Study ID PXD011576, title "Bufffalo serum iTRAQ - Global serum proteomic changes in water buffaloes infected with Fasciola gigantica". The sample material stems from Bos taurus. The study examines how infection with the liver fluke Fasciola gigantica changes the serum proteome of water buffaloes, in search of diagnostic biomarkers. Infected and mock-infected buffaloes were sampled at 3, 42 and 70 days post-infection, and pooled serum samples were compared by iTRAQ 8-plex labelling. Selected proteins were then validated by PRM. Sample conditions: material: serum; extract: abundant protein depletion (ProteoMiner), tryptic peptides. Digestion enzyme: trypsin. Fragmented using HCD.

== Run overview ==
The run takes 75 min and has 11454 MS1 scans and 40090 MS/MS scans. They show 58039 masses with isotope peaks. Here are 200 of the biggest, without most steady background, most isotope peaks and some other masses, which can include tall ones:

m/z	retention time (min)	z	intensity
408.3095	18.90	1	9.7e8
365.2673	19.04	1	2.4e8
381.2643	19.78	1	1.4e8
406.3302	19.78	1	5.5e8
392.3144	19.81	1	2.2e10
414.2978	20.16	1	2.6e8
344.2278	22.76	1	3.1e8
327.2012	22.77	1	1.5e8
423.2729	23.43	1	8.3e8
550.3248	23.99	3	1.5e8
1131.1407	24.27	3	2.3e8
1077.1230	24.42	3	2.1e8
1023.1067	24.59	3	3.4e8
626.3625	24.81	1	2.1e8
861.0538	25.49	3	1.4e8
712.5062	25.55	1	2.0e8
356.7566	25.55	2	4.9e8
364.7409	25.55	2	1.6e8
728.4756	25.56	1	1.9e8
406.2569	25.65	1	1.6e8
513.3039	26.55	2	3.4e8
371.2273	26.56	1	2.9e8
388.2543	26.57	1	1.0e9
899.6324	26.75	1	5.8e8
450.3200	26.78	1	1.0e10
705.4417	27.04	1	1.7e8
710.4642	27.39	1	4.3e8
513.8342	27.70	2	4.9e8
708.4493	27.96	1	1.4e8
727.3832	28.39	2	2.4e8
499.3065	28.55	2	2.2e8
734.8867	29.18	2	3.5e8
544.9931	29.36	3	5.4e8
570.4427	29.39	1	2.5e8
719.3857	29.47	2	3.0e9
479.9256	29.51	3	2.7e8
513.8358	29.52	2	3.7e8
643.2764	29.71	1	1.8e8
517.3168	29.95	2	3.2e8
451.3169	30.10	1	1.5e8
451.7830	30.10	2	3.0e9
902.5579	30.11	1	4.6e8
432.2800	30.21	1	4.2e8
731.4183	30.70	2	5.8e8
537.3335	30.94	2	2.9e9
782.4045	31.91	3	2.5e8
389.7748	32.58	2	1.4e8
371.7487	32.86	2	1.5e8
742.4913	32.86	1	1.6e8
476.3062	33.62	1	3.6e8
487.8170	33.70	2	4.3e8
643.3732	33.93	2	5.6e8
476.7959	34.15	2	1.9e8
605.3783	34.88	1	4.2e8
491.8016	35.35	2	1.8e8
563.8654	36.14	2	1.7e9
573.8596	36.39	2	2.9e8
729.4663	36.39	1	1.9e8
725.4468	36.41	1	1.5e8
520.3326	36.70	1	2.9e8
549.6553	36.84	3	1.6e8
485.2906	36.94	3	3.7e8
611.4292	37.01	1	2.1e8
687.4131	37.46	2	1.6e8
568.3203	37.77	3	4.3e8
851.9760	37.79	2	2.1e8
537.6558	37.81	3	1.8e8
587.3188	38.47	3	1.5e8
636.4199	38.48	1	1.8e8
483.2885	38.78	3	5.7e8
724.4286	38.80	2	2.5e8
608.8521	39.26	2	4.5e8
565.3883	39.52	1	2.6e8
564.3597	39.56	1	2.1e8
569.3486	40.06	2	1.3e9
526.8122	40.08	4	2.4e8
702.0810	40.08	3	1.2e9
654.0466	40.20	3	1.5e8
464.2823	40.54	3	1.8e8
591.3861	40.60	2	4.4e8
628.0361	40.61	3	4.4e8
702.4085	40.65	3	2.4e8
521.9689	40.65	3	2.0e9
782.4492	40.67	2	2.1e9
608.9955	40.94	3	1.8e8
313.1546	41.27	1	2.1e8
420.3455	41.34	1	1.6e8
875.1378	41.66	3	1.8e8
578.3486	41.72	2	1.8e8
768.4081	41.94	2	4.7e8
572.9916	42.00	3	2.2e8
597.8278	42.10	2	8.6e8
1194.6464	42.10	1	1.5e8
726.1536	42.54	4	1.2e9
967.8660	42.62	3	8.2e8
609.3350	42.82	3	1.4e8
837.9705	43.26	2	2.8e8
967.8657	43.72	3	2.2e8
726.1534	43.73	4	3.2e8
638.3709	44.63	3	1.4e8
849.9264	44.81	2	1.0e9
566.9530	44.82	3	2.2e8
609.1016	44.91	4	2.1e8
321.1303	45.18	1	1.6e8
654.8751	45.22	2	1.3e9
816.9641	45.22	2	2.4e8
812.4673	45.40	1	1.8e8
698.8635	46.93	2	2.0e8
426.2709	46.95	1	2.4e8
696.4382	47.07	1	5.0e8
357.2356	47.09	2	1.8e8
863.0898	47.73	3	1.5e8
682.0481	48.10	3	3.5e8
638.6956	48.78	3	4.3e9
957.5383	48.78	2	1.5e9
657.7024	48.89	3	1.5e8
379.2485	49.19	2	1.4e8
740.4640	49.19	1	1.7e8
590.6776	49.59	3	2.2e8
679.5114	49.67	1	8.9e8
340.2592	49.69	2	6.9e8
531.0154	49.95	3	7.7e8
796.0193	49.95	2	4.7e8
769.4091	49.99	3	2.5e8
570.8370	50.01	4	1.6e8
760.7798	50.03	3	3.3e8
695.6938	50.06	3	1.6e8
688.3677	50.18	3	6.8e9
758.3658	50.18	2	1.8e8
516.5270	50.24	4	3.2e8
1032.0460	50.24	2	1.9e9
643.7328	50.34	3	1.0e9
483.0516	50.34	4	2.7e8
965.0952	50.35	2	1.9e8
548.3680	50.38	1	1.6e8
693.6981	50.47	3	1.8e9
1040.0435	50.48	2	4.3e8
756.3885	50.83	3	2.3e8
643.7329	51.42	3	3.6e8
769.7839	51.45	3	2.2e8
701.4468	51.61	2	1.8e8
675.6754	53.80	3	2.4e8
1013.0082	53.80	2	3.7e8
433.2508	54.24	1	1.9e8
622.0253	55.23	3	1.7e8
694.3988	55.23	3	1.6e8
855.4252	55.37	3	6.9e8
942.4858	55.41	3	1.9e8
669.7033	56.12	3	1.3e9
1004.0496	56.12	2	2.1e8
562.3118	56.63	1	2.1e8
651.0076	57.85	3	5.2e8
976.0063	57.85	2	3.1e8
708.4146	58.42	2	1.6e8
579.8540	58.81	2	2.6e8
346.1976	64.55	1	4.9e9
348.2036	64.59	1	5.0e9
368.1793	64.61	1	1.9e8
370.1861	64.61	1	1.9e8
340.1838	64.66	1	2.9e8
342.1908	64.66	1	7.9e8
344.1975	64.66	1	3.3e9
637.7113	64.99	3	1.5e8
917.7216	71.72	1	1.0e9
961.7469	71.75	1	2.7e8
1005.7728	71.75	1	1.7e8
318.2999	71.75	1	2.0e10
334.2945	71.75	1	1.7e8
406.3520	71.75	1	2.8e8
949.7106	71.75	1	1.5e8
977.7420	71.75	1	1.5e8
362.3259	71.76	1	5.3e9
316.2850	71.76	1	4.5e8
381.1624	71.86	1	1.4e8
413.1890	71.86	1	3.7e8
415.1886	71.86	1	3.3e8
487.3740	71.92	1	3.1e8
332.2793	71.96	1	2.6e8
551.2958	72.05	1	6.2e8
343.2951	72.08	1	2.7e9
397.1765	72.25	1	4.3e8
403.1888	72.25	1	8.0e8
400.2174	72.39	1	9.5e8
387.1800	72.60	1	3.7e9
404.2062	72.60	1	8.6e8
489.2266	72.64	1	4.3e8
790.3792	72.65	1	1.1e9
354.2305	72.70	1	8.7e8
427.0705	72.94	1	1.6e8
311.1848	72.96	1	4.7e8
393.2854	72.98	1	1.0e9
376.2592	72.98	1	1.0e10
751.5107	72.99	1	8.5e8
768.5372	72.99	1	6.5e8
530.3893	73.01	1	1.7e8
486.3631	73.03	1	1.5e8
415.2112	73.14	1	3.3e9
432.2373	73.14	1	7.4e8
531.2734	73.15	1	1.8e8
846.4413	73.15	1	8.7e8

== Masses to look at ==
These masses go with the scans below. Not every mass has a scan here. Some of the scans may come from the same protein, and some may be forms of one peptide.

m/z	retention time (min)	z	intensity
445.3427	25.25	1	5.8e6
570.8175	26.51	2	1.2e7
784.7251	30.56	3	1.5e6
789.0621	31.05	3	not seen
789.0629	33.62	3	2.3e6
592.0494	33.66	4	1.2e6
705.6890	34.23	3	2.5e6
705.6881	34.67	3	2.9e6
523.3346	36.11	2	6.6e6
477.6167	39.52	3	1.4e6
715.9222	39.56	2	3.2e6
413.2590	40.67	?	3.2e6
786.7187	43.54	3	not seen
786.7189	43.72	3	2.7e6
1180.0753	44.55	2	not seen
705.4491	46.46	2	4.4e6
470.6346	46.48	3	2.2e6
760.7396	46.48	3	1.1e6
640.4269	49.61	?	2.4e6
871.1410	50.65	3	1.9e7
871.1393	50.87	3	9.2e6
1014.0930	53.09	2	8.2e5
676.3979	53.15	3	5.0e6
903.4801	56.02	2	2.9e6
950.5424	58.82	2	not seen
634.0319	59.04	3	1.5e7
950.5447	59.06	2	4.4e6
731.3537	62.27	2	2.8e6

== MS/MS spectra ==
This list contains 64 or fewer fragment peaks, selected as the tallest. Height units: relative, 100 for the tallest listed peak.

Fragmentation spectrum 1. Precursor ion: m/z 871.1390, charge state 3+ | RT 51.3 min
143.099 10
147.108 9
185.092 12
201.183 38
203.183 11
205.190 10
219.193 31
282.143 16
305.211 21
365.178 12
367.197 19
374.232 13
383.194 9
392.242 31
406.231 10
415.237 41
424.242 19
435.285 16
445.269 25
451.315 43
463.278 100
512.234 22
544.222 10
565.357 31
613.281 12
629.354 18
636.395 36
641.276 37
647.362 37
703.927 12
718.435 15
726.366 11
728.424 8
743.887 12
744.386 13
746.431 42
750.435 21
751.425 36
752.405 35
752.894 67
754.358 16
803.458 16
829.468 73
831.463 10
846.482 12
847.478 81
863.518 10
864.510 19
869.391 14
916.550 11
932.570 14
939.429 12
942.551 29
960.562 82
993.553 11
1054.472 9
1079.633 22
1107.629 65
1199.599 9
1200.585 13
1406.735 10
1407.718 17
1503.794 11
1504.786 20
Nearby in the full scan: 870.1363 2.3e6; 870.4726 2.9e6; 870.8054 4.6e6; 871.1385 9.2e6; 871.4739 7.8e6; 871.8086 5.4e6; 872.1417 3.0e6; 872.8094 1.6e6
Identified fragments: none
Interpretation: none found

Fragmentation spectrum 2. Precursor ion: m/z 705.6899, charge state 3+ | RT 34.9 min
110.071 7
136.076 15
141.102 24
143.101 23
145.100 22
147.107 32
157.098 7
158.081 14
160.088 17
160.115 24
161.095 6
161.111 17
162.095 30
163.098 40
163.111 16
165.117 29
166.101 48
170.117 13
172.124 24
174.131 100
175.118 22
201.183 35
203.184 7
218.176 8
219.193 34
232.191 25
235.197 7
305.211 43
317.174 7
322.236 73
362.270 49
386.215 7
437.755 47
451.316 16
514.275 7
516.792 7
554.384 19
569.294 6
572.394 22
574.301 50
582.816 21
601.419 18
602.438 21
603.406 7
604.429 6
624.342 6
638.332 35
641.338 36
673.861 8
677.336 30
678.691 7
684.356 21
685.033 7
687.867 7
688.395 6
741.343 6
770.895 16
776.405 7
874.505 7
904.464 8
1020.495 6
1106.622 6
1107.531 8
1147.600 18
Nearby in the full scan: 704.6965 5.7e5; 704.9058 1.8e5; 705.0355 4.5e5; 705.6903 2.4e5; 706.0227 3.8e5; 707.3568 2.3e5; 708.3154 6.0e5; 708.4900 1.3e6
Identified fragments: 175.118 [y1 +R], 741.343 [y6], 874.505 [b5], 437.755 [b5^2+], 516.792 [b7^2+ +SA], 1147.600 [b8 +D], 574.301 [b8^2+], 638.332 [b9^2+ +Q], 687.867 [b10^2+ +V], 386.215 [y4-CH4SO], 514.275 [y5-CH4SO], 677.336 [y6-CH4SO], 776.405 [y7-CH4SO], 904.464 [y8-CH4SO], 684.356 [precursor-CH4SO^3+], 136.076 [imm(Y)], 305.211 [cleaved tag]
Interpretation: (itraq8)-RGLQDSADQVYQGAM(ox)R - 0.90
Source protein: Apolipoprotein B (APOB, E1BNR0, Bos taurus)

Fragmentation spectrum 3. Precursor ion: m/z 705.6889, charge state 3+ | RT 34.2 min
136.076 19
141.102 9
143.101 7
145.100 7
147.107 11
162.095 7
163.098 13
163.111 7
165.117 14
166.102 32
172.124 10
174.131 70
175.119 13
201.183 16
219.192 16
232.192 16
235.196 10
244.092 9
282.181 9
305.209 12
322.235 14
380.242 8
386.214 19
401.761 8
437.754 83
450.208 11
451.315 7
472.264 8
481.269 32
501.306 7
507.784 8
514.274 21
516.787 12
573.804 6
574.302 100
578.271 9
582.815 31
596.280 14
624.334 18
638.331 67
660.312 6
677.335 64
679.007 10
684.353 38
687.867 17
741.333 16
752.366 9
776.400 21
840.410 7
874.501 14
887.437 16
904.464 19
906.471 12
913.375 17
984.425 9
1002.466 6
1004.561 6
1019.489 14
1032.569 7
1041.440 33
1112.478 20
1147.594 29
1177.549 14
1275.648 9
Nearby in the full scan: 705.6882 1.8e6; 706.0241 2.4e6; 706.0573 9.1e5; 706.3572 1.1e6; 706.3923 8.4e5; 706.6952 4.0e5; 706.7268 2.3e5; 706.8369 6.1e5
Same precursor as scan 2. The peaks in common include scan 2's b5^2+, b7^2+, b8, b8^2+, b9^2+, b10^2+, y1 and y6.
Identified fragments: 175.119 [y1 +R], 450.208 [y4 +GAM(ox)], 578.271 [y5 +Q], 741.333 [y6 +Y], 380.242 [b4^2+], 874.501 [b5 +D], 437.754 [b5^2+], 481.269 [b6^2+ +S], 1032.569 [b7 +A], 516.787 [b7^2+], 1147.594 [b8 +D], 574.302 [b8^2+], 1275.648 [b9 +Q], 638.331 [b9^2+], 687.867 [b10^2+ +V], 386.214 [y4-CH4SO], 514.274 [y5-CH4SO], 677.335 [y6-CH4SO], 776.400 [y7-CH4SO], 904.464 [y8-CH4SO], 1019.489 [y9-CH4SO], 1177.549 [y11-CH4SO], 501.306 [b2-NH3], 472.264 [b6-H2O^2+], 507.784 [b7-H2O^2+], 684.353 [precursor-CH4SO^3+], 136.076 [imm(Y)], 305.209 [cleaved tag]
Interpretation: (itraq8)-RGLQDSADQVYQGAM(ox)R - 0.99
Source protein: Apolipoprotein B (APOB, E1BNR0, Bos taurus)

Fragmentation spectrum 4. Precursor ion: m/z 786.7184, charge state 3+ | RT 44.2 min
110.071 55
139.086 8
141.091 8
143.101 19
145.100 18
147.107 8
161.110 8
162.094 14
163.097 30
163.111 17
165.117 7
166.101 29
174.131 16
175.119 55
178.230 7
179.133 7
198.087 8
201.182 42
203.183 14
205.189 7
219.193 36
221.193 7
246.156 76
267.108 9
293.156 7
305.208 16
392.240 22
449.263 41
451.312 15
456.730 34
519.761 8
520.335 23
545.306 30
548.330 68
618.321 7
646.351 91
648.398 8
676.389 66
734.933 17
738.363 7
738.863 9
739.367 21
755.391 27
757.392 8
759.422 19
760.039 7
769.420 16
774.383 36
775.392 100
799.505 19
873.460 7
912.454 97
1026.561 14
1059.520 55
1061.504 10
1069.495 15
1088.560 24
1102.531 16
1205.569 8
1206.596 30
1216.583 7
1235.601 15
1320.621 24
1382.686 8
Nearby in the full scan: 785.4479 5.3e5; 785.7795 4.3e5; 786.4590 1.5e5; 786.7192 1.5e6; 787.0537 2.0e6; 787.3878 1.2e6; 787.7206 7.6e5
Identified fragments: 175.119 [y1 +R], 246.156 [y2 +A], 545.306 [y5 +GLE], 646.351 [y6 +T], 775.392 [y7 +E], 912.454 [y8 +H], 456.730 [y8^2+], 1059.520 [y9 +F], 1206.596 [y10 +F], 1320.621 [y11 +N], 392.240 [b1 +(itraq8)-S], 449.263 [b2 +G], 548.330 [b3 +V], 676.389 [b4 +Q], 757.392 [y7-H2O], 1088.560 [b8-CH4SO], 520.335 [a3], 648.398 [a4], 267.108 [int HE], 110.071 [imm(H)]
Interpretation: (itraq8)-SGVQM(ox)NTNFFHETGLEAR - 0.99
Source protein: Apolipoprotein B (APOB, E1BNR0, Bos taurus)

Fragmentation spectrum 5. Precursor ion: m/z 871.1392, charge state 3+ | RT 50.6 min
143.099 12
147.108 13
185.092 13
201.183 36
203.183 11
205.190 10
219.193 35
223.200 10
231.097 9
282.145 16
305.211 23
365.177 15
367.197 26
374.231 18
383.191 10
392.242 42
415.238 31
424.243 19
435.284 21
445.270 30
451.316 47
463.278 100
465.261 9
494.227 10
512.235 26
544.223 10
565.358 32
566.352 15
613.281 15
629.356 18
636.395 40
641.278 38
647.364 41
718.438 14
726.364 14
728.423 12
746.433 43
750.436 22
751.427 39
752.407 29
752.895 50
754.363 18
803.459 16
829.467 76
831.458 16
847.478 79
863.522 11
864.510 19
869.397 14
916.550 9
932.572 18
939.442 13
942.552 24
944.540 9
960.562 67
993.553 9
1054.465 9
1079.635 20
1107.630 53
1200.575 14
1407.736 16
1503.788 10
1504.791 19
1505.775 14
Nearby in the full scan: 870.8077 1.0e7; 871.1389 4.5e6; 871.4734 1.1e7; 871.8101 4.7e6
Identified fragments: none
Interpretation: unidentified

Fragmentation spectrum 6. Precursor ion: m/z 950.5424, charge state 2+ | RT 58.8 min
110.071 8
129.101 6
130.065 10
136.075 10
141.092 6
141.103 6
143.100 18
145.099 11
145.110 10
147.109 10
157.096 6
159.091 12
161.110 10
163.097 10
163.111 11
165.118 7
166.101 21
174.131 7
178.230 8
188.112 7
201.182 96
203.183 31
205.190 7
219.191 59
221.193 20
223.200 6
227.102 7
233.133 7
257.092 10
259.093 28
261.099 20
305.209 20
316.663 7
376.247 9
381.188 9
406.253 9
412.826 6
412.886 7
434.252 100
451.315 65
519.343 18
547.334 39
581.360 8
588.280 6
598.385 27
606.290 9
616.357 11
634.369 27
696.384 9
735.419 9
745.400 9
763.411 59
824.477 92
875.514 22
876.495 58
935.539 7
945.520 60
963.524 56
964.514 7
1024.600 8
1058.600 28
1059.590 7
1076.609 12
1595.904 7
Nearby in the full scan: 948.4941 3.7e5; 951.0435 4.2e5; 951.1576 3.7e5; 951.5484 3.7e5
Identified fragments: 451.315 [y1 +K(itraq8)], 598.385 [y2 +F], 824.477 [y4 +PE], 1024.600 [y6 +SL], 434.252 [b1 +(itraq8)-E], 547.334 [b2 +L], 634.369 [b3 +S], 763.411 [b4 +E], 876.495 [b5 +L], 963.524 [b6 +S], 1076.609 [b7 +L], 581.360 [y2-NH3], 616.357 [b3-H2O], 745.400 [b4-H2O], 945.520 [b6-H2O], 1058.600 [b7-H2O], 519.343 [a2], 735.419 [a4], 227.102 [int PE], 305.209 [cleaved tag]
Interpretation: (itraq8)-ELSELSLPEFK(itraq8) - 0.99
Source protein: Apolipoprotein B (APOB, E1BNR0, Bos taurus)

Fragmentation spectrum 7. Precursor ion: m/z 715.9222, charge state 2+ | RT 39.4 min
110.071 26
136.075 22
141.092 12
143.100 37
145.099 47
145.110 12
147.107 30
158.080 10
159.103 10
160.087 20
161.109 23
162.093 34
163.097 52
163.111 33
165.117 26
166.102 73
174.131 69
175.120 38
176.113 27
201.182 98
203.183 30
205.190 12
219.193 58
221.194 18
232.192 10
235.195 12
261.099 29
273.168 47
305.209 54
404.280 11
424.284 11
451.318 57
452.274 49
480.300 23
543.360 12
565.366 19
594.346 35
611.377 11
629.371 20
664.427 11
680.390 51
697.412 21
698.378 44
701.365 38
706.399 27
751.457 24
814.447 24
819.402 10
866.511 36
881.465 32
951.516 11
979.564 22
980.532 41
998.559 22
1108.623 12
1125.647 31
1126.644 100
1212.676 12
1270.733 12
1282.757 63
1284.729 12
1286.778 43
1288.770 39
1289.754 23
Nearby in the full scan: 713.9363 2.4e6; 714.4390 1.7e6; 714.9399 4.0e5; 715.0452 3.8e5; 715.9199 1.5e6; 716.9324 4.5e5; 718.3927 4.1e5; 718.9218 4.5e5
Identified fragments: 451.318 [y1 +K(itraq8)], 664.427 [y3 +NV], 751.457 [y4 +S], 979.564 [y6 +LD], 452.274 [b1 +(itraq8)-F], 565.366 [b2 +L], 680.390 [b3 +D], 881.465 [b5 +SN], 980.532 [b6 +V], 424.284 [a1], 305.209 [cleaved tag]
Interpretation: (itraq8)-FLDSNVK(itraq8) - 0.98
Source protein: Apolipoprotein B (APOB, E1BNR0, Bos taurus)

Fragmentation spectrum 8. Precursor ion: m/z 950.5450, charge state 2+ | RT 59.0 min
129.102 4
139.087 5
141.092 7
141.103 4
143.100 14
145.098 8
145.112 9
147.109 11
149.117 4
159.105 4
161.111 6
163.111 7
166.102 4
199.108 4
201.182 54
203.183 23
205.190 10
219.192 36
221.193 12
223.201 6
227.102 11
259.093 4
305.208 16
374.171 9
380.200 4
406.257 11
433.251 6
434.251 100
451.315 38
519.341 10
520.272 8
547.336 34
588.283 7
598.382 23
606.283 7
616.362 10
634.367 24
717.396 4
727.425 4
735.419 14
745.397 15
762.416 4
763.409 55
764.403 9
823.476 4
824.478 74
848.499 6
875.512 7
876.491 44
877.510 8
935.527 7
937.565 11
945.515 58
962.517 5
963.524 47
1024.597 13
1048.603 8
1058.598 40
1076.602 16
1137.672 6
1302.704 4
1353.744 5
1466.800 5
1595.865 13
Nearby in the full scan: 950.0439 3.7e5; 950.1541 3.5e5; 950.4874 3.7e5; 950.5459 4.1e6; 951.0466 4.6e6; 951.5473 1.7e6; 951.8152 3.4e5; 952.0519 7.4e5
The same precursor as scan 6 and at about the same time. Shared peaks include that scan's b4, b5, b6, b7, y1, y2, y4 and y6.
Identified fragments: 451.315 [y1 +K(itraq8)], 598.382 [y2 +F], 727.425 [y3 +E], 824.478 [y4 +P], 937.565 [y5 +L], 1024.597 [y6 +S], 1137.672 [y7 +L], 1353.744 [y9 +SE], 434.251 [b1 +(itraq8)-E], 547.336 [b2 +L], 634.367 [b3 +S], 763.409 [b4 +E], 876.491 [b5 +L], 963.524 [b6 +S], 1076.602 [b7 +L], 1302.704 [b9 +PE], 616.362 [b3-H2O], 745.397 [b4-H2O], 945.515 [b6-H2O], 1058.598 [b7-H2O], 406.257 [a1], 519.341 [a2], 735.419 [a4], 848.499 [a5], 935.527 [a6], 199.108 [int PE-CO], 227.102 [int PE], 374.171 [int PEF], 305.208 [cleaved tag]
Interpretation: (itraq8)-ELSELSLPEFK(itraq8) - 0.99
Source protein: Apolipoprotein B (APOB, E1BNR0, Bos taurus)

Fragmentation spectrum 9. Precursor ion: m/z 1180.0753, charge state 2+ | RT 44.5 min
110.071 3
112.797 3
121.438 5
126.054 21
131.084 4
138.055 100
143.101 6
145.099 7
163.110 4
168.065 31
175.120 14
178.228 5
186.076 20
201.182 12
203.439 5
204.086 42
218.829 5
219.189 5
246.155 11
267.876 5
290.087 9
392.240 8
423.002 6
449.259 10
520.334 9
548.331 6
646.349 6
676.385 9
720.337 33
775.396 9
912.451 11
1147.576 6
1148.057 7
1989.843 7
Identified fragments: 175.120 [y1 +R], 246.155 [y2 +A], 646.349 [y6], 775.396 [y7 +E], 912.451 [y8 +H], 392.240 [b1 +(itraq8)-S], 449.259 [b2 +G], 548.331 [b3 +V], 676.385 [b4 +Q], 520.334 [a3], 1147.576 [precursor-CH4SO^2+], 110.071 [imm(H)]
Interpretation: (itraq8)-SGVQM(ox)NTNFFHETGLEAR with an M+1 precursor - 0.98
Source protein: Apolipoprotein B (APOB, E1BNR0, Bos taurus)

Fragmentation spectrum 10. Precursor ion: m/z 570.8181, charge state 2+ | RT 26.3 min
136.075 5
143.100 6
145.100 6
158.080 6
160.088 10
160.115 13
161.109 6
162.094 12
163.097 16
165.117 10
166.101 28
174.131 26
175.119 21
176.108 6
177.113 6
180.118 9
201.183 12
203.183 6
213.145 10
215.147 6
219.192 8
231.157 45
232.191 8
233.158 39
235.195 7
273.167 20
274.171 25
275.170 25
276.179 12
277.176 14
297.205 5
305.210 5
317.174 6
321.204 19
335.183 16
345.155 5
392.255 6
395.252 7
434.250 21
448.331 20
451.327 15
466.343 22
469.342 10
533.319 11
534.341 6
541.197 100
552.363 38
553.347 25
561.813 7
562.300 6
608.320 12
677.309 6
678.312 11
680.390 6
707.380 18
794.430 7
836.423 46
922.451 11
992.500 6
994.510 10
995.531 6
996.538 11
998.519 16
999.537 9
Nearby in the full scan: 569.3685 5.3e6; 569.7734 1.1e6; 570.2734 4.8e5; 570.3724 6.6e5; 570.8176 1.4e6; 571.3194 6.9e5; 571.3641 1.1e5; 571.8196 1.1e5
Identified fragments: 175.119 [y1 +R], 608.320 [y5], 707.380 [y6 +V], 434.250 [b1 +(itraq8)-E], 533.319 [b2 +V], 680.390 [b3 +F], 794.430 [b4 +N], 561.813 [precursor-H2O^2+], 562.300 [precursor-NH3^2+], 305.210 [cleaved tag]
Interpretation: (itraq8)-EVFNTAR - 0.90
Source protein: Apolipoprotein B (APOB, E1BNR0, Bos taurus)

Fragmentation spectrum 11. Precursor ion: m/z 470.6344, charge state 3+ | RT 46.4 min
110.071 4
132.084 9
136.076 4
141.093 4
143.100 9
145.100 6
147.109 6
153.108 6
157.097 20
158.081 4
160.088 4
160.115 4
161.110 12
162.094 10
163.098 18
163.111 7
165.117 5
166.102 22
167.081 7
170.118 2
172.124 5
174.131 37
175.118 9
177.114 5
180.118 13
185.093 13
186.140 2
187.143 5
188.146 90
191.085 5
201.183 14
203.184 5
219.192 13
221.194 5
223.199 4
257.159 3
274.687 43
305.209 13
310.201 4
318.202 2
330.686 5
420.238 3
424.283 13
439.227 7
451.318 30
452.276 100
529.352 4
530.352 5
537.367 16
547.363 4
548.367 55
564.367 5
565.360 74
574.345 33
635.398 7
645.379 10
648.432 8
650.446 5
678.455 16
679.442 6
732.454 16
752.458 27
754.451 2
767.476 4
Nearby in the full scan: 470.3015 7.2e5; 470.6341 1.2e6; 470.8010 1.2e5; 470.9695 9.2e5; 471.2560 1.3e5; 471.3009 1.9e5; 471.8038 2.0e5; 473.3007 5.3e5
Identified fragments: 451.318 [y1 +K(itraq8)], 548.367 [y2 +P], 274.687 [y2^2+], 635.398 [y3 +S], 318.202 [y3^2+], 732.454 [y4 +P], 452.276 [b1 +(itraq8)-F], 565.360 [b2 +I], 678.455 [b3 +I], 424.283 [a1], 537.367 [a2], 650.446 [a3], 157.097 [int PS-CO], 167.081 [int PS-H2O], 185.093 [int PS], 305.209 [cleaved tag]
Interpretation: (itraq8)-FIIPSPK(itraq8) - 0.98
Source protein: Apolipoprotein B (APOB, E1BNR0, Bos taurus)

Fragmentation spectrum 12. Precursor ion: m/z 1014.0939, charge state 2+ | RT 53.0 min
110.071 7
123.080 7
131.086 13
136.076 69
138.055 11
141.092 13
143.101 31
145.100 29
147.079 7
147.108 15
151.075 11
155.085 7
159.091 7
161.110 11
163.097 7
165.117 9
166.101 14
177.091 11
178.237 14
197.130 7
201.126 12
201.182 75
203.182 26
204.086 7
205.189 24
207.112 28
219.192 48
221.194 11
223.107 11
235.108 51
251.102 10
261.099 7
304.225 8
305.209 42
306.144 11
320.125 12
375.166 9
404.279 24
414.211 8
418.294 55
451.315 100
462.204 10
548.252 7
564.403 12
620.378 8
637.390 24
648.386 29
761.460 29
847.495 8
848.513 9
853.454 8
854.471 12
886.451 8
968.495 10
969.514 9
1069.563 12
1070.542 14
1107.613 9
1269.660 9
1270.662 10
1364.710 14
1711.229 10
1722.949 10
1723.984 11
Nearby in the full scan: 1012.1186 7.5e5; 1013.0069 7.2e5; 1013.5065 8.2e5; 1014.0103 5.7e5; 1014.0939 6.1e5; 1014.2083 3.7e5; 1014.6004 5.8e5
Identified fragments: 451.315 [y1 +K(itraq8)], 564.403 [y2 +I], 418.294 [b1 +(itraq8)-I], 648.386 [b3 +TE], 761.460 [b4 +L], 848.513 [b5 +S], 1107.613 [b8 +TSA], 1364.710 [b10 +QE], 620.378 [a3], 305.209 [cleaved tag]
Interpretation: (itraq8)-ITELSTSAQEVIK(itraq8) - 0.99
Source protein: Apolipoprotein B (APOB, E1BNR0, Bos taurus)

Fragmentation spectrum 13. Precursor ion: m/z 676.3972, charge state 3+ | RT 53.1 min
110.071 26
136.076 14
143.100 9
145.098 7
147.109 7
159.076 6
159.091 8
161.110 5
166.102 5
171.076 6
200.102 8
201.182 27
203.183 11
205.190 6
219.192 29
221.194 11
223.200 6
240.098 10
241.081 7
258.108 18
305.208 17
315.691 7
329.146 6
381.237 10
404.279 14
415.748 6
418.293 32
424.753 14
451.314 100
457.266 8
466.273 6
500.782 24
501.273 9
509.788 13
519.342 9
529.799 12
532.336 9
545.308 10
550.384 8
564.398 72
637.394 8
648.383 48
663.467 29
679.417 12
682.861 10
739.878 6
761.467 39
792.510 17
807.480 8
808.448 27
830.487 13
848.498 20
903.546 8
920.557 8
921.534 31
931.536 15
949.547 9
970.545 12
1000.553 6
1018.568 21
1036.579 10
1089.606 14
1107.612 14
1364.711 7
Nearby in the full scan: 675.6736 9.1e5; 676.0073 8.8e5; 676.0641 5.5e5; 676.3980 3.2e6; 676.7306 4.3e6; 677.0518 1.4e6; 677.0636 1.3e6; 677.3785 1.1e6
Same neutral mass as scan 12, in a different charge state and at about the same time. The peaks in common include scan 12's b1, b3, b4, b5, b8, b10, y1 and y2.
Identified fragments: 451.314 [y1 +K(itraq8)], 564.398 [y2 +I], 663.467 [y3 +V], 792.510 [y4 +E], 920.557 [y5 +Q], 418.293 [b1 +(itraq8)-I], 519.342 [b2 +T], 648.383 [b3 +E], 761.467 [b4 +L], 848.498 [b5 +S], 949.547 [b6 +T], 1036.579 [b7 +S], 1107.612 [b8 +A], 1364.711 [b10 +QE], 903.546 [y5-NH3], 830.487 [b5-H2O], 931.536 [b6-H2O], 1018.568 [b7-H2O], 1089.606 [b8-H2O], 159.076 [int SA], 200.102 [int AQ], 240.098 [int QE-H2O], 258.108 [int QE], 329.146 [int AQE], 305.208 [cleaved tag]
Interpretation: (itraq8)-ITELSTSAQEVIK(itraq8) - 0.99
Source protein: Apolipoprotein B (APOB, E1BNR0, Bos taurus)
Apparently also in the isolation window: (itraq8)-VQFELHYQEVK(itraq8) (3+, m/z 676.71): 532.336 [b2], 550.384 [y2], 807.480 [y4], 808.448 [b4], 921.534 [b5], 970.545 [y5]

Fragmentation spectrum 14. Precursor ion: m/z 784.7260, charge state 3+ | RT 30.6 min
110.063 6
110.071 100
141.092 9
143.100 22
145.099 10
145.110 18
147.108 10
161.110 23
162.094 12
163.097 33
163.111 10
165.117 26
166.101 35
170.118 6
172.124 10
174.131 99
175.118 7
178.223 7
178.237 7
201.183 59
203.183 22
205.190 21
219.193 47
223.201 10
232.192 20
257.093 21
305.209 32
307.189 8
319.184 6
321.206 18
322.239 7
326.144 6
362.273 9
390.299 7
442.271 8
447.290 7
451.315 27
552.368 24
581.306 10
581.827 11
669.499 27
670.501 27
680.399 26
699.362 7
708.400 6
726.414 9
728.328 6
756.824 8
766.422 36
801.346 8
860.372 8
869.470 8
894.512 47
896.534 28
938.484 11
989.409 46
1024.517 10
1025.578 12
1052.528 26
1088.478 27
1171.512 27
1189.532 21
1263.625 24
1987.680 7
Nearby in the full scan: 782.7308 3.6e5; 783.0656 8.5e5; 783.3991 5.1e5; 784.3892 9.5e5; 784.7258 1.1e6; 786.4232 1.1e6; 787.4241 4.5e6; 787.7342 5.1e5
Identified fragments: 451.315 [y1 +K[+304.2054]], 552.368 [y2 +T], 896.534 [y6], 1025.578 [y7 +E], 581.827 [y8^2+ +H], 699.362 [b4], 860.372 [b5 +C[+58.0055]], 989.409 [b6 +E], 1088.478 [b7 +V], 1189.532 [b8 +T], 728.328 [b10^2+ +HE], 756.824 [b11^2+ +G], 1171.512 [b8-H2O], 110.071 [imm(H)]
Interpretation: [+304.2054]-GSYSC[+58.0055]EVTHEGSTVTK[+304.2054] with an M+1 precursor - 0.90
Source protein: Ig-like domain-containing protein (A6H7J7, Bos taurus)

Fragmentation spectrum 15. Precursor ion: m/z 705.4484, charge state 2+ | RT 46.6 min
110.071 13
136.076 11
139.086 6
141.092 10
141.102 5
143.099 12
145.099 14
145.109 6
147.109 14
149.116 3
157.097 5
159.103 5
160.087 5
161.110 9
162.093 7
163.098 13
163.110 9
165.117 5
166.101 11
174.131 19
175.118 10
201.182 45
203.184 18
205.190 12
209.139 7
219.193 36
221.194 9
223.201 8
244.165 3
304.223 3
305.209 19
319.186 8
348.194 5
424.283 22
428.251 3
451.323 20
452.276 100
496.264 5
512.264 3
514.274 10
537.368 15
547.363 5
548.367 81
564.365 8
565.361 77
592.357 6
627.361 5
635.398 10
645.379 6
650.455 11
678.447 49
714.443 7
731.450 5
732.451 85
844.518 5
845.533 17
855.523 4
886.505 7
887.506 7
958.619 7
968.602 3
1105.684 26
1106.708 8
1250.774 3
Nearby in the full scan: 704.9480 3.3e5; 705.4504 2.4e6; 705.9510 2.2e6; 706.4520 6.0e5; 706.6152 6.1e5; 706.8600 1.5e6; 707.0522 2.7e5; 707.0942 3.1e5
The same neutral mass as scan 11, in a different charge state and at about the same time. Shared peaks include that scan's b1, b2, b3, y2, y3 and y4.
Identified fragments: 548.367 [y2 +PK(itraq8)], 635.398 [y3 +S], 732.451 [y4 +P], 845.533 [y5 +I], 958.619 [y6 +I], 452.276 [b1 +(itraq8)-F], 565.361 [b2 +I], 678.447 [b3 +I], 714.443 [y4-H2O], 844.518 [b5-H2O], 424.283 [a1], 537.368 [a2], 650.455 [a3], 305.209 [cleaved tag]
Interpretation: (itraq8)-FIIPSPK(itraq8) - 0.99
Source protein: Apolipoprotein B (APOB, E1BNR0, Bos taurus)

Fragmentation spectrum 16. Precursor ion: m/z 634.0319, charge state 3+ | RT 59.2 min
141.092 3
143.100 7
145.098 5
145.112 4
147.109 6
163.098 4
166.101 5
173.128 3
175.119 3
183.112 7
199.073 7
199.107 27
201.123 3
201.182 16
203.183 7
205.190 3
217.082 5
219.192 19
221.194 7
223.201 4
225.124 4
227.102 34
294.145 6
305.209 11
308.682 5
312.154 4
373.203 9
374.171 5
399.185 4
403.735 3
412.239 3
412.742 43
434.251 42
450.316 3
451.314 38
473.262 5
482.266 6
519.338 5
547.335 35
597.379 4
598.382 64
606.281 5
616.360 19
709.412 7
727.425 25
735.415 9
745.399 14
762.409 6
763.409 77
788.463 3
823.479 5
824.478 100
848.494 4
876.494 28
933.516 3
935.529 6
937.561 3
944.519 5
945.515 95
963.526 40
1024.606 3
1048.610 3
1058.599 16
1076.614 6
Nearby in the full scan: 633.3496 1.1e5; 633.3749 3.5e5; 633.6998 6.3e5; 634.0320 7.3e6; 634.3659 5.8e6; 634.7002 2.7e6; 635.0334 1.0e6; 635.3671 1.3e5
The same neutral mass as scan 8, in a different charge state and at about the same time. Recurring here: scan 8's b5, b6, b7, y1, y2, y3, y4 and y5.
Identified fragments: 451.314 [y1 +K(itraq8)], 598.382 [y2 +F], 727.425 [y3 +E], 824.478 [y4 +P], 412.742 [y4^2+], 937.561 [y5 +L], 434.251 [b1 +(itraq8)-E], 547.335 [b2 +L], 763.409 [b4 +SE], 876.494 [b5 +L], 963.526 [b6 +S], 1076.614 [b7 +L], 709.412 [y3-H2O], 403.735 [y4-H2O^2+], 616.360 [b3-H2O], 745.399 [b4-H2O], 945.515 [b6-H2O], 1058.599 [b7-H2O], 519.338 [a2], 735.415 [a4], 848.494 [a5], 935.529 [a6], 1048.610 [a7], 173.128 [int LS-CO], 183.112 [int LS-H2O], 199.107 [int PE-CO], 201.123 [int LS], 217.082 [int SE], 227.102 [int PE], 374.171 [int PEF], 305.209 [cleaved tag]
Interpretation: (itraq8)-ELSELSLPEFK(itraq8) - 0.99
Source protein: Apolipoprotein B (APOB, E1BNR0, Bos taurus)

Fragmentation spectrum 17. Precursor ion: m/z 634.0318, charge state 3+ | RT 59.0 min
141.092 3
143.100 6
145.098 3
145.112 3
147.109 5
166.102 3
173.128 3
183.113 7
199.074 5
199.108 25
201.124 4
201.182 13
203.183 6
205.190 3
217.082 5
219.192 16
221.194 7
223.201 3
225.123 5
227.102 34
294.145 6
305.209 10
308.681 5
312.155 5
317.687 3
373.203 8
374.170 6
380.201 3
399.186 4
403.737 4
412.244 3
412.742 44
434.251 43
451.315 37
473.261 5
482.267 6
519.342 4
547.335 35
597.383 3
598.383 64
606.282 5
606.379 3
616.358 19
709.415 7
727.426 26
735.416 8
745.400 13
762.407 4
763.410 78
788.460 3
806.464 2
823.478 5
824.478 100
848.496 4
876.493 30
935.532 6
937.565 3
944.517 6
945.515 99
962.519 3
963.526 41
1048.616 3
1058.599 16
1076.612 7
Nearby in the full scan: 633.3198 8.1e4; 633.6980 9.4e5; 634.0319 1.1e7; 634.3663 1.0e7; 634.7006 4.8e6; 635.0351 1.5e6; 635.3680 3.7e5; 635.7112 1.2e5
Same precursor as scan 16 and at about the same time. The peaks in common include scan 16's b6, b7, y1, y2, y3, y4, y4^2+ and y5.
Identified fragments: 451.315 [y1 +K(itraq8)], 598.383 [y2 +F], 727.426 [y3 +E], 824.478 [y4 +P], 412.742 [y4^2+], 937.565 [y5 +L], 434.251 [b1 +(itraq8)-E], 547.335 [b2 +L], 763.410 [b4 +SE], 876.493 [b5 +L], 963.526 [b6 +S], 1076.612 [b7 +L], 709.415 [y3-H2O], 806.464 [y4-H2O], 403.737 [y4-H2O^2+], 616.358 [b3-H2O], 745.400 [b4-H2O], 945.515 [b6-H2O], 1058.599 [b7-H2O], 519.342 [a2], 606.379 [a3], 735.416 [a4], 848.496 [a5], 935.532 [a6], 1048.616 [a7], 173.128 [int LS-CO], 183.113 [int LS-H2O], 199.108 [int PE-CO], 201.124 [int LS], 217.082 [int SE], 227.102 [int PE], 374.170 [int PEF], 305.209 [cleaved tag]
Interpretation: (itraq8)-ELSELSLPEFK(itraq8) - 0.99
Source protein: Apolipoprotein B (APOB, E1BNR0, Bos taurus)

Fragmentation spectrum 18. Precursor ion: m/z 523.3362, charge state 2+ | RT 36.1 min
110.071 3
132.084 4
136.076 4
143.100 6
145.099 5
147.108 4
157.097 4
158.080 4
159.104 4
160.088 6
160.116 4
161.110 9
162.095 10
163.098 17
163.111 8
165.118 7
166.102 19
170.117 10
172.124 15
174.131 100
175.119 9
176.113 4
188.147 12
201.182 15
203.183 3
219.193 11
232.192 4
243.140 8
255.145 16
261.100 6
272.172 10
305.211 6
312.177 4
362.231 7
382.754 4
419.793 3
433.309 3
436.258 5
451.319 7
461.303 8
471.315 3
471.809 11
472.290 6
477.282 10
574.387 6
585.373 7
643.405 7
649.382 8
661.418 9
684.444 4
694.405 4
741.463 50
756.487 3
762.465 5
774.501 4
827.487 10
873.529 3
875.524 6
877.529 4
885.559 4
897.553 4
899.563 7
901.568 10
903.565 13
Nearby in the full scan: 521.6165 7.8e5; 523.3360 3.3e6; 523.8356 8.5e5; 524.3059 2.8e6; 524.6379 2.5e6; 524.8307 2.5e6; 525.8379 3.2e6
Identified fragments: 175.119 [y1 +R], 272.172 [y2 +P], 472.290 [y4 +SI], 585.373 [y5 +I], 684.444 [y6 +V], 362.231 [b1 +(itraq8)-G], 461.303 [b2 +V], 574.387 [b3 +I], 661.418 [b4 +S], 774.501 [b5 +I], 255.145 [y2-NH3], 643.405 [b4-H2O], 756.487 [b5-H2O], 433.309 [a2], 305.211 [cleaved tag]
Interpretation: (itraq8)-GVISIPR - 0.99
Source protein: Apolipoprotein B (APOB, E1BNR0, Bos taurus)

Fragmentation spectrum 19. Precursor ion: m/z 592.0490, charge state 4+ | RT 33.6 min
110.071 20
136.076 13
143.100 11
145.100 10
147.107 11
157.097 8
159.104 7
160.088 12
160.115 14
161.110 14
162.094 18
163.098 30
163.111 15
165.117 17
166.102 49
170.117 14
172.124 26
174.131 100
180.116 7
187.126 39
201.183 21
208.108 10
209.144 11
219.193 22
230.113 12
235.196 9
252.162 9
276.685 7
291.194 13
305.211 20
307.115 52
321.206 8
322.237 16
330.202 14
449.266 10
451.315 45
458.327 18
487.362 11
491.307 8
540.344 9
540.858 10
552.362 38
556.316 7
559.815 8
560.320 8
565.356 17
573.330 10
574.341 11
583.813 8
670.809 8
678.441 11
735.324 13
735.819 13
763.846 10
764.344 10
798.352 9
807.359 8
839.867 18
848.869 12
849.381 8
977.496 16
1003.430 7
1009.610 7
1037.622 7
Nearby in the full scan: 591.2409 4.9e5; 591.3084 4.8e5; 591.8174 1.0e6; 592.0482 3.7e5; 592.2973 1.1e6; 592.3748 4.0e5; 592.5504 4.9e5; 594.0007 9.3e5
Identified fragments: 451.315 [y1 +K[+304.2054]], 552.362 [y2 +T], 276.685 [y2^2+], 449.266 [b2 +[+304.2054]-GS], 1003.430 [b6], 670.809 [b9^2+ +VTH], 735.324 [b10^2+ +E], 763.846 [b11^2+ +G], 807.359 [b12^2+ +S], 798.352 [b12-H2O^2+], 848.869 [b13-H2O^2+], 110.071 [imm(H)], 136.076 [imm(Y)], 305.211 [cleaved tag], 735.819 [b10^2+ 13C], 764.344 [b11^2+ 13C]
Interpretation: [+304.2054]-GSYSC[+58.0055]E[+14.0157]VTHEGSTVTK[+304.2054] - 0.35; or something unlisted - 0.65
Source protein: Ig-like domain-containing protein (A6H7J7, Bos taurus), if the peptide is right

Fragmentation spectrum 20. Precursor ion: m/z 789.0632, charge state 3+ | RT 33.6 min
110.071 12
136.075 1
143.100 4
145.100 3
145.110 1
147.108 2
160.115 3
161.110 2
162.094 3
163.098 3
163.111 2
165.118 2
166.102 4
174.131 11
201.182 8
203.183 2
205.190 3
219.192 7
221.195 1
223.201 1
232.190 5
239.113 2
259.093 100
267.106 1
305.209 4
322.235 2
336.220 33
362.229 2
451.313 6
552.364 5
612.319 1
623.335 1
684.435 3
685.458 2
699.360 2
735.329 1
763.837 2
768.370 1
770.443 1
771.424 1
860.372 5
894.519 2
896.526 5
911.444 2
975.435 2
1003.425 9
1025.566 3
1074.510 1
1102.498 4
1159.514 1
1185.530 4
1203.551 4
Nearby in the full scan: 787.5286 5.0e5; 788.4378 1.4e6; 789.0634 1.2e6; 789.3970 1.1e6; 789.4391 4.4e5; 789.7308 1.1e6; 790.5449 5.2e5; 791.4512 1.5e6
Identified fragments: 451.313 [y1 +K[+304.2054]], 552.364 [y2 +T], 896.526 [y6], 1025.566 [y7 +E], 362.229 [b1 +[+304.2054]-G], 612.319 [b3 +SY], 699.360 [b4 +S], 860.372 [b5 +C[+58.0055]], 1003.425 [b6 +E[+14.0157]], 1102.498 [b7 +V], 1203.551 [b8 +T], 735.329 [b10^2+ +HE], 763.837 [b11^2+ +G], 623.335 [y9-H2O^2+], 1185.530 [b8-H2O], 975.435 [a6], 110.071 [imm(H)], 136.075 [imm(Y)], 305.209 [cleaved tag]
Interpretation: [+304.2054]-GSYSC[+58.0055]E[+14.0157]VTHEGSTVTK[+304.2054] - 0.40; or something unlisted - 0.60
Source protein: Ig-like domain-containing protein (A6H7J7, Bos taurus), if the peptide is right

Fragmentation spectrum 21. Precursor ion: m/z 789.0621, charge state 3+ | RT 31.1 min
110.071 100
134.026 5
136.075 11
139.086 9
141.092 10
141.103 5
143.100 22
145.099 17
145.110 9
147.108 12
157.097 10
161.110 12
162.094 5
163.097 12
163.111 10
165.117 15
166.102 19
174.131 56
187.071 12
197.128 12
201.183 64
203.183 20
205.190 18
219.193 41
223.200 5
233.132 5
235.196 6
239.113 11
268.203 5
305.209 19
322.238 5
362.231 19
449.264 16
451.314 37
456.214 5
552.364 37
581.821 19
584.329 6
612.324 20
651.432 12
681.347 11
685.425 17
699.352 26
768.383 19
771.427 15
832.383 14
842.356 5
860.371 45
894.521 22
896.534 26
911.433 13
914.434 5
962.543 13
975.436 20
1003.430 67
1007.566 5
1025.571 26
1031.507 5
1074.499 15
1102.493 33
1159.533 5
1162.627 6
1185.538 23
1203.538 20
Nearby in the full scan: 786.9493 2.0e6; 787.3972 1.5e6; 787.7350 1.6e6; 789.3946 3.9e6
Identified fragments: 451.314 [y1 +K[+304.2054]], 552.364 [y2 +T], 651.432 [y3 +V], 896.534 [y6 +GST], 1025.571 [y7 +E], 1162.627 [y8 +H], 581.821 [y8^2+], 362.231 [b1 +[+304.2054]-G], 449.264 [b2 +S], 612.324 [b3 +Y], 699.352 [b4 +S], 860.371 [b5 +C[+58.0055]], 1003.430 [b6 +E[+14.0157]], 1102.493 [b7 +V], 1203.538 [b8 +T], 1007.566 [y7-H2O], 681.347 [b4-H2O], 842.356 [b5-H2O], 1185.538 [b8-H2O], 584.329 [a3], 975.436 [a6], 1074.499 [a7], 187.071 [int EG], 239.113 [int TH], 110.071 [imm(H)], 136.075 [imm(Y)], 305.209 [cleaved tag]
Interpretation: [+304.2054]-GSYSC[+58.0055]E[+14.0157]VTHEGSTVTK[+304.2054] - 0.40; or something unlisted - 0.60
Source protein: Ig-like domain-containing protein (A6H7J7, Bos taurus), if the peptide is right

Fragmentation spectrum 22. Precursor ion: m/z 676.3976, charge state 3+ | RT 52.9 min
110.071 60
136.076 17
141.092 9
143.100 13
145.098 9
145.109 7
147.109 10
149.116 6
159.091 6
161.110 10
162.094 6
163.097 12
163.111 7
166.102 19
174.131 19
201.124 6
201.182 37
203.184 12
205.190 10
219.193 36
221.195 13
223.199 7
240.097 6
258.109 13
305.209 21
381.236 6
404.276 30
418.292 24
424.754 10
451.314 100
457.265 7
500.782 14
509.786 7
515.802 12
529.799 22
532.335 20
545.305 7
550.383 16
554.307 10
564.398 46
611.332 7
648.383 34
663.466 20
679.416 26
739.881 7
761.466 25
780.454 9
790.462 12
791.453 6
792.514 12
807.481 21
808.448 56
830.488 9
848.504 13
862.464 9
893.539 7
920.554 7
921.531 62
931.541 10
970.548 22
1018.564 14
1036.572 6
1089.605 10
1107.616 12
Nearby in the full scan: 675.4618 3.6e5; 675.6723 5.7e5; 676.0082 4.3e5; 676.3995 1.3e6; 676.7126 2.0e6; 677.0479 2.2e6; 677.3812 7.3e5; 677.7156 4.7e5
Same precursor as scan 13 and at about the same time. The peaks in common include that scan's b5, b7, b8, y1, y2, y3, y4 and y5.
Identified fragments: 451.314 [y1 +K(itraq8)], 564.398 [y2 +I], 663.466 [y3 +V], 792.514 [y4 +E], 920.554 [y5 +Q], 418.292 [b1 +(itraq8)-I], 648.383 [b3 +TE], 761.466 [b4 +L], 848.504 [b5 +S], 1036.572 [b7 +TS], 1107.616 [b8 +A], 830.488 [b5-H2O], 931.541 [b6-H2O], 1018.564 [b7-H2O], 1089.605 [b8-H2O], 305.209 [cleaved tag]
Interpretation: (itraq8)-ITELSTSAQEVIK(itraq8) - 0.99
Source protein: Apolipoprotein B (APOB, E1BNR0, Bos taurus)
Apparently also in the isolation window: (itraq8)-VQFELHYQEVK(itraq8) (3+, m/z 676.71): 532.335 [b2], 550.383 [y2], 807.481 [y4], 808.448 [b4], 921.531 [b5], 970.548 [y5]

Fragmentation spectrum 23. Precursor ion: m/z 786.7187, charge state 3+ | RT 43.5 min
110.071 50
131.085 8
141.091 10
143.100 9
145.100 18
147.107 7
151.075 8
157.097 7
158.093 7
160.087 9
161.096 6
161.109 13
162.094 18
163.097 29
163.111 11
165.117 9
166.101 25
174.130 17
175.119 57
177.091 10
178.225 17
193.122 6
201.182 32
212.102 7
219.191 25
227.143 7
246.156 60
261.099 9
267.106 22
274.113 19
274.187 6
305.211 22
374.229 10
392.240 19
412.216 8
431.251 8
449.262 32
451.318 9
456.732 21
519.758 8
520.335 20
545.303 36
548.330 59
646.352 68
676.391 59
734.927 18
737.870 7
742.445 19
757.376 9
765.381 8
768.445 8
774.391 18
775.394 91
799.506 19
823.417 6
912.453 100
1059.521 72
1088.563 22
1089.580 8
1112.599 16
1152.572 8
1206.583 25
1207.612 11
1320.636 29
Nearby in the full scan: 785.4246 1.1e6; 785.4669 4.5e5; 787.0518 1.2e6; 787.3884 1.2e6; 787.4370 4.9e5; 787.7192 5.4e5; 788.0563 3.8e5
The same precursor as scan 4. Shared peaks include that scan's y5, y6, y7, y8, y8^2+, y9, y10 and y11.
Identified fragments: 175.119 [y1 +R], 246.156 [y2 +A], 545.303 [y5 +GLE], 646.352 [y6 +T], 775.394 [y7 +E], 912.453 [y8 +H], 456.732 [y8^2+], 1059.521 [y9 +F], 1206.583 [y10 +F], 1320.636 [y11 +N], 392.240 [b1 +(itraq8)-S], 449.262 [b2 +G], 548.330 [b3 +V], 676.391 [b4 +Q], 823.417 [b5 +M(ox)], 1152.572 [b8 +NTN], 158.093 [y1-NH3], 757.376 [y7-H2O], 431.251 [b2-H2O], 1088.563 [b8-CH4SO], 520.335 [a3], 157.097 [int GV], 267.106 [int HE], 110.071 [imm(H)], 305.211 [cleaved tag]
Interpretation: (itraq8)-SGVQM(ox)NTNFFHETGLEAR - 0.99
Source protein: Apolipoprotein B (APOB, E1BNR0, Bos taurus)

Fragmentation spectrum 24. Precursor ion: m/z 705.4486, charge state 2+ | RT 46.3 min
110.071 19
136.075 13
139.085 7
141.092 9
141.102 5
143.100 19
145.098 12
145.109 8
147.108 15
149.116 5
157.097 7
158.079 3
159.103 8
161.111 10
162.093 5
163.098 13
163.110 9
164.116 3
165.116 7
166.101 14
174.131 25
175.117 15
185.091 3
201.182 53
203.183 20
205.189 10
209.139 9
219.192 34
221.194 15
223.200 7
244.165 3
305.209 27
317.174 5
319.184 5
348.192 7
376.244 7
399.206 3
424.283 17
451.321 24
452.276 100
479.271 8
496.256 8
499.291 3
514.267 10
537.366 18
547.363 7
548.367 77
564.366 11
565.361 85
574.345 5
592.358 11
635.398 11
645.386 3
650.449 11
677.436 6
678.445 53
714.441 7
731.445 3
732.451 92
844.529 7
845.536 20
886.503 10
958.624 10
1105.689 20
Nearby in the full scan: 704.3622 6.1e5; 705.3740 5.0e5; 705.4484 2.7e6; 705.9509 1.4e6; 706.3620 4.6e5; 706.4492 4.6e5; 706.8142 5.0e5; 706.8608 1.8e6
Same precursor as scan 15 and at about the same time. The peaks in common include that scan's b1, b2, b3, y2, y3, y4, y5 and y6.
Identified fragments: 451.321 [y1 +K(itraq8)], 548.367 [y2 +P], 635.398 [y3 +S], 732.451 [y4 +P], 845.536 [y5 +I], 958.624 [y6 +I], 452.276 [b1 +(itraq8)-F], 565.361 [b2 +I], 678.445 [b3 +I], 714.441 [y4-H2O], 424.283 [a1], 537.366 [a2], 650.449 [a3], 157.097 [int PS-CO], 185.091 [int PS], 305.209 [cleaved tag]
Interpretation: (itraq8)-FIIPSPK(itraq8) - 0.99
Source protein: Apolipoprotein B (APOB, E1BNR0, Bos taurus)

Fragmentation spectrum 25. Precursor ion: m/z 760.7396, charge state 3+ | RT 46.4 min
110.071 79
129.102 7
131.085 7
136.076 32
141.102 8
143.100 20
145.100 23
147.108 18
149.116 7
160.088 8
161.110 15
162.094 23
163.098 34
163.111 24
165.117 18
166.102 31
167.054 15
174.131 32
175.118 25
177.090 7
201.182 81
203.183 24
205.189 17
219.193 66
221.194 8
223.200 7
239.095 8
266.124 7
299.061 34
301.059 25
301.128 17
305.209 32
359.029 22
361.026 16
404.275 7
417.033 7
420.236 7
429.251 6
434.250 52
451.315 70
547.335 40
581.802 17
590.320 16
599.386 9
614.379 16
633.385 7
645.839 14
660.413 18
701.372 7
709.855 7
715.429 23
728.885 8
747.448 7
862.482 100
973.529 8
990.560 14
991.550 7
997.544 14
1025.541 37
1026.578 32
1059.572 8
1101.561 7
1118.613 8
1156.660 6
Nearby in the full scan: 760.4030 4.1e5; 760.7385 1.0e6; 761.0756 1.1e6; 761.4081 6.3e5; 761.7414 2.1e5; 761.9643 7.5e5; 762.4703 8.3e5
Identified fragments: 451.315 [y1 +K(itraq8)], 614.379 [y2 +Y], 715.429 [y3 +T], 990.560 [y5 +QF], 1118.613 [y6 +Q], 434.250 [b1 +(itraq8)-E], 547.335 [b2 +I], 660.413 [b3 +I], 747.448 [b4 +S], 862.482 [b5 +D], 1025.541 [b6 +Y], 581.802 [b7^2+ +H], 645.839 [b8^2+ +Q], 709.855 [b9^2+ +Q], 973.529 [y5-NH3], 1101.561 [y6-NH3], 701.372 [y8-NH3^2+], 997.544 [a6], 110.071 [imm(H)], 136.076 [imm(Y)], 305.209 [cleaved tag]
Interpretation: (itraq8)-EIISDYHQQFTYK(itraq8) - 0.99
Source protein: Apolipoprotein B (APOB, E1BNR0, Bos taurus)

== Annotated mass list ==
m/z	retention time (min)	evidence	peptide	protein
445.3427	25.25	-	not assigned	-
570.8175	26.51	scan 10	(itraq8)-EVFNTAR	APOB
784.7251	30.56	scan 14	[+304.2054]-GSYSC[+58.0055]EVTHEGSTVTK[+304.2054] with an M+1 precursor	Ig-like domain-containing protein (A6H7J7)
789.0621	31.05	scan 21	[+304.2054]-GSYSC[+58.0055]E[+14.0157]VTHEGSTVTK[+304.2054] (only a guess)	Ig-like domain-containing protein (A6H7J7), if the peptide is right
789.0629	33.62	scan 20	[+304.2054]-GSYSC[+58.0055]E[+14.0157]VTHEGSTVTK[+304.2054] (only a guess)	Ig-like domain-containing protein (A6H7J7), if the peptide is right
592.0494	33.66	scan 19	[+304.2054]-GSYSC[+58.0055]E[+14.0157]VTHEGSTVTK[+304.2054] (only a guess)	Ig-like domain-containing protein (A6H7J7), if the peptide is right
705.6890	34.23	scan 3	(itraq8)-RGLQDSADQVYQGAM(ox)R	APOB
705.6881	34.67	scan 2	(itraq8)-RGLQDSADQVYQGAM(ox)R	APOB
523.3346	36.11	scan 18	(itraq8)-GVISIPR	APOB
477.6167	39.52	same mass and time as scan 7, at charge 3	(itraq8)-FLDSNVK(itraq8)	APOB
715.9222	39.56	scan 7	(itraq8)-FLDSNVK(itraq8)	APOB
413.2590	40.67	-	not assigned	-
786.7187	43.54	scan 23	(itraq8)-SGVQM(ox)NTNFFHETGLEAR	APOB
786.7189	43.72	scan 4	(itraq8)-SGVQM(ox)NTNFFHETGLEAR	APOB
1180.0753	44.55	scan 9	(itraq8)-SGVQM(ox)NTNFFHETGLEAR with an M+1 precursor	APOB
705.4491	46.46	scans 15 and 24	(itraq8)-FIIPSPK(itraq8)	APOB
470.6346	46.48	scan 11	(itraq8)-FIIPSPK(itraq8)	APOB
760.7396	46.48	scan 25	(itraq8)-EIISDYHQQFTYK(itraq8)	APOB
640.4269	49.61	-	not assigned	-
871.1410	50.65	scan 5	not assigned	-
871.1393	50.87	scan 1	not assigned	-
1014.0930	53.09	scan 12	(itraq8)-ITELSTSAQEVIK(itraq8)	APOB
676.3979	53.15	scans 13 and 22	(itraq8)-ITELSTSAQEVIK(itraq8)	APOB
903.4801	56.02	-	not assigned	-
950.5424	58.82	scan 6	(itraq8)-ELSELSLPEFK(itraq8)	APOB
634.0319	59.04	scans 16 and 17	(itraq8)-ELSELSLPEFK(itraq8)	APOB
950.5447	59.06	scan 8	(itraq8)-ELSELSLPEFK(itraq8)	APOB
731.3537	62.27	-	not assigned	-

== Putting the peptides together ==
- Scans 2, 3, 4, 6, 7, 8, 9, 10, 11, 12, 13, 15, 16, 17, 18, 22, 23, 24 and 25: 9 peptides of Apolipoprotein B (APOB, E1BNR0, Bos taurus). These scans cover residues 425-431, 894-911, 921-927, 1119-1125, 1427-1433, 3303-3313, 4099-4114, 4468-4480 and 4488-4500 of its 4567 residues.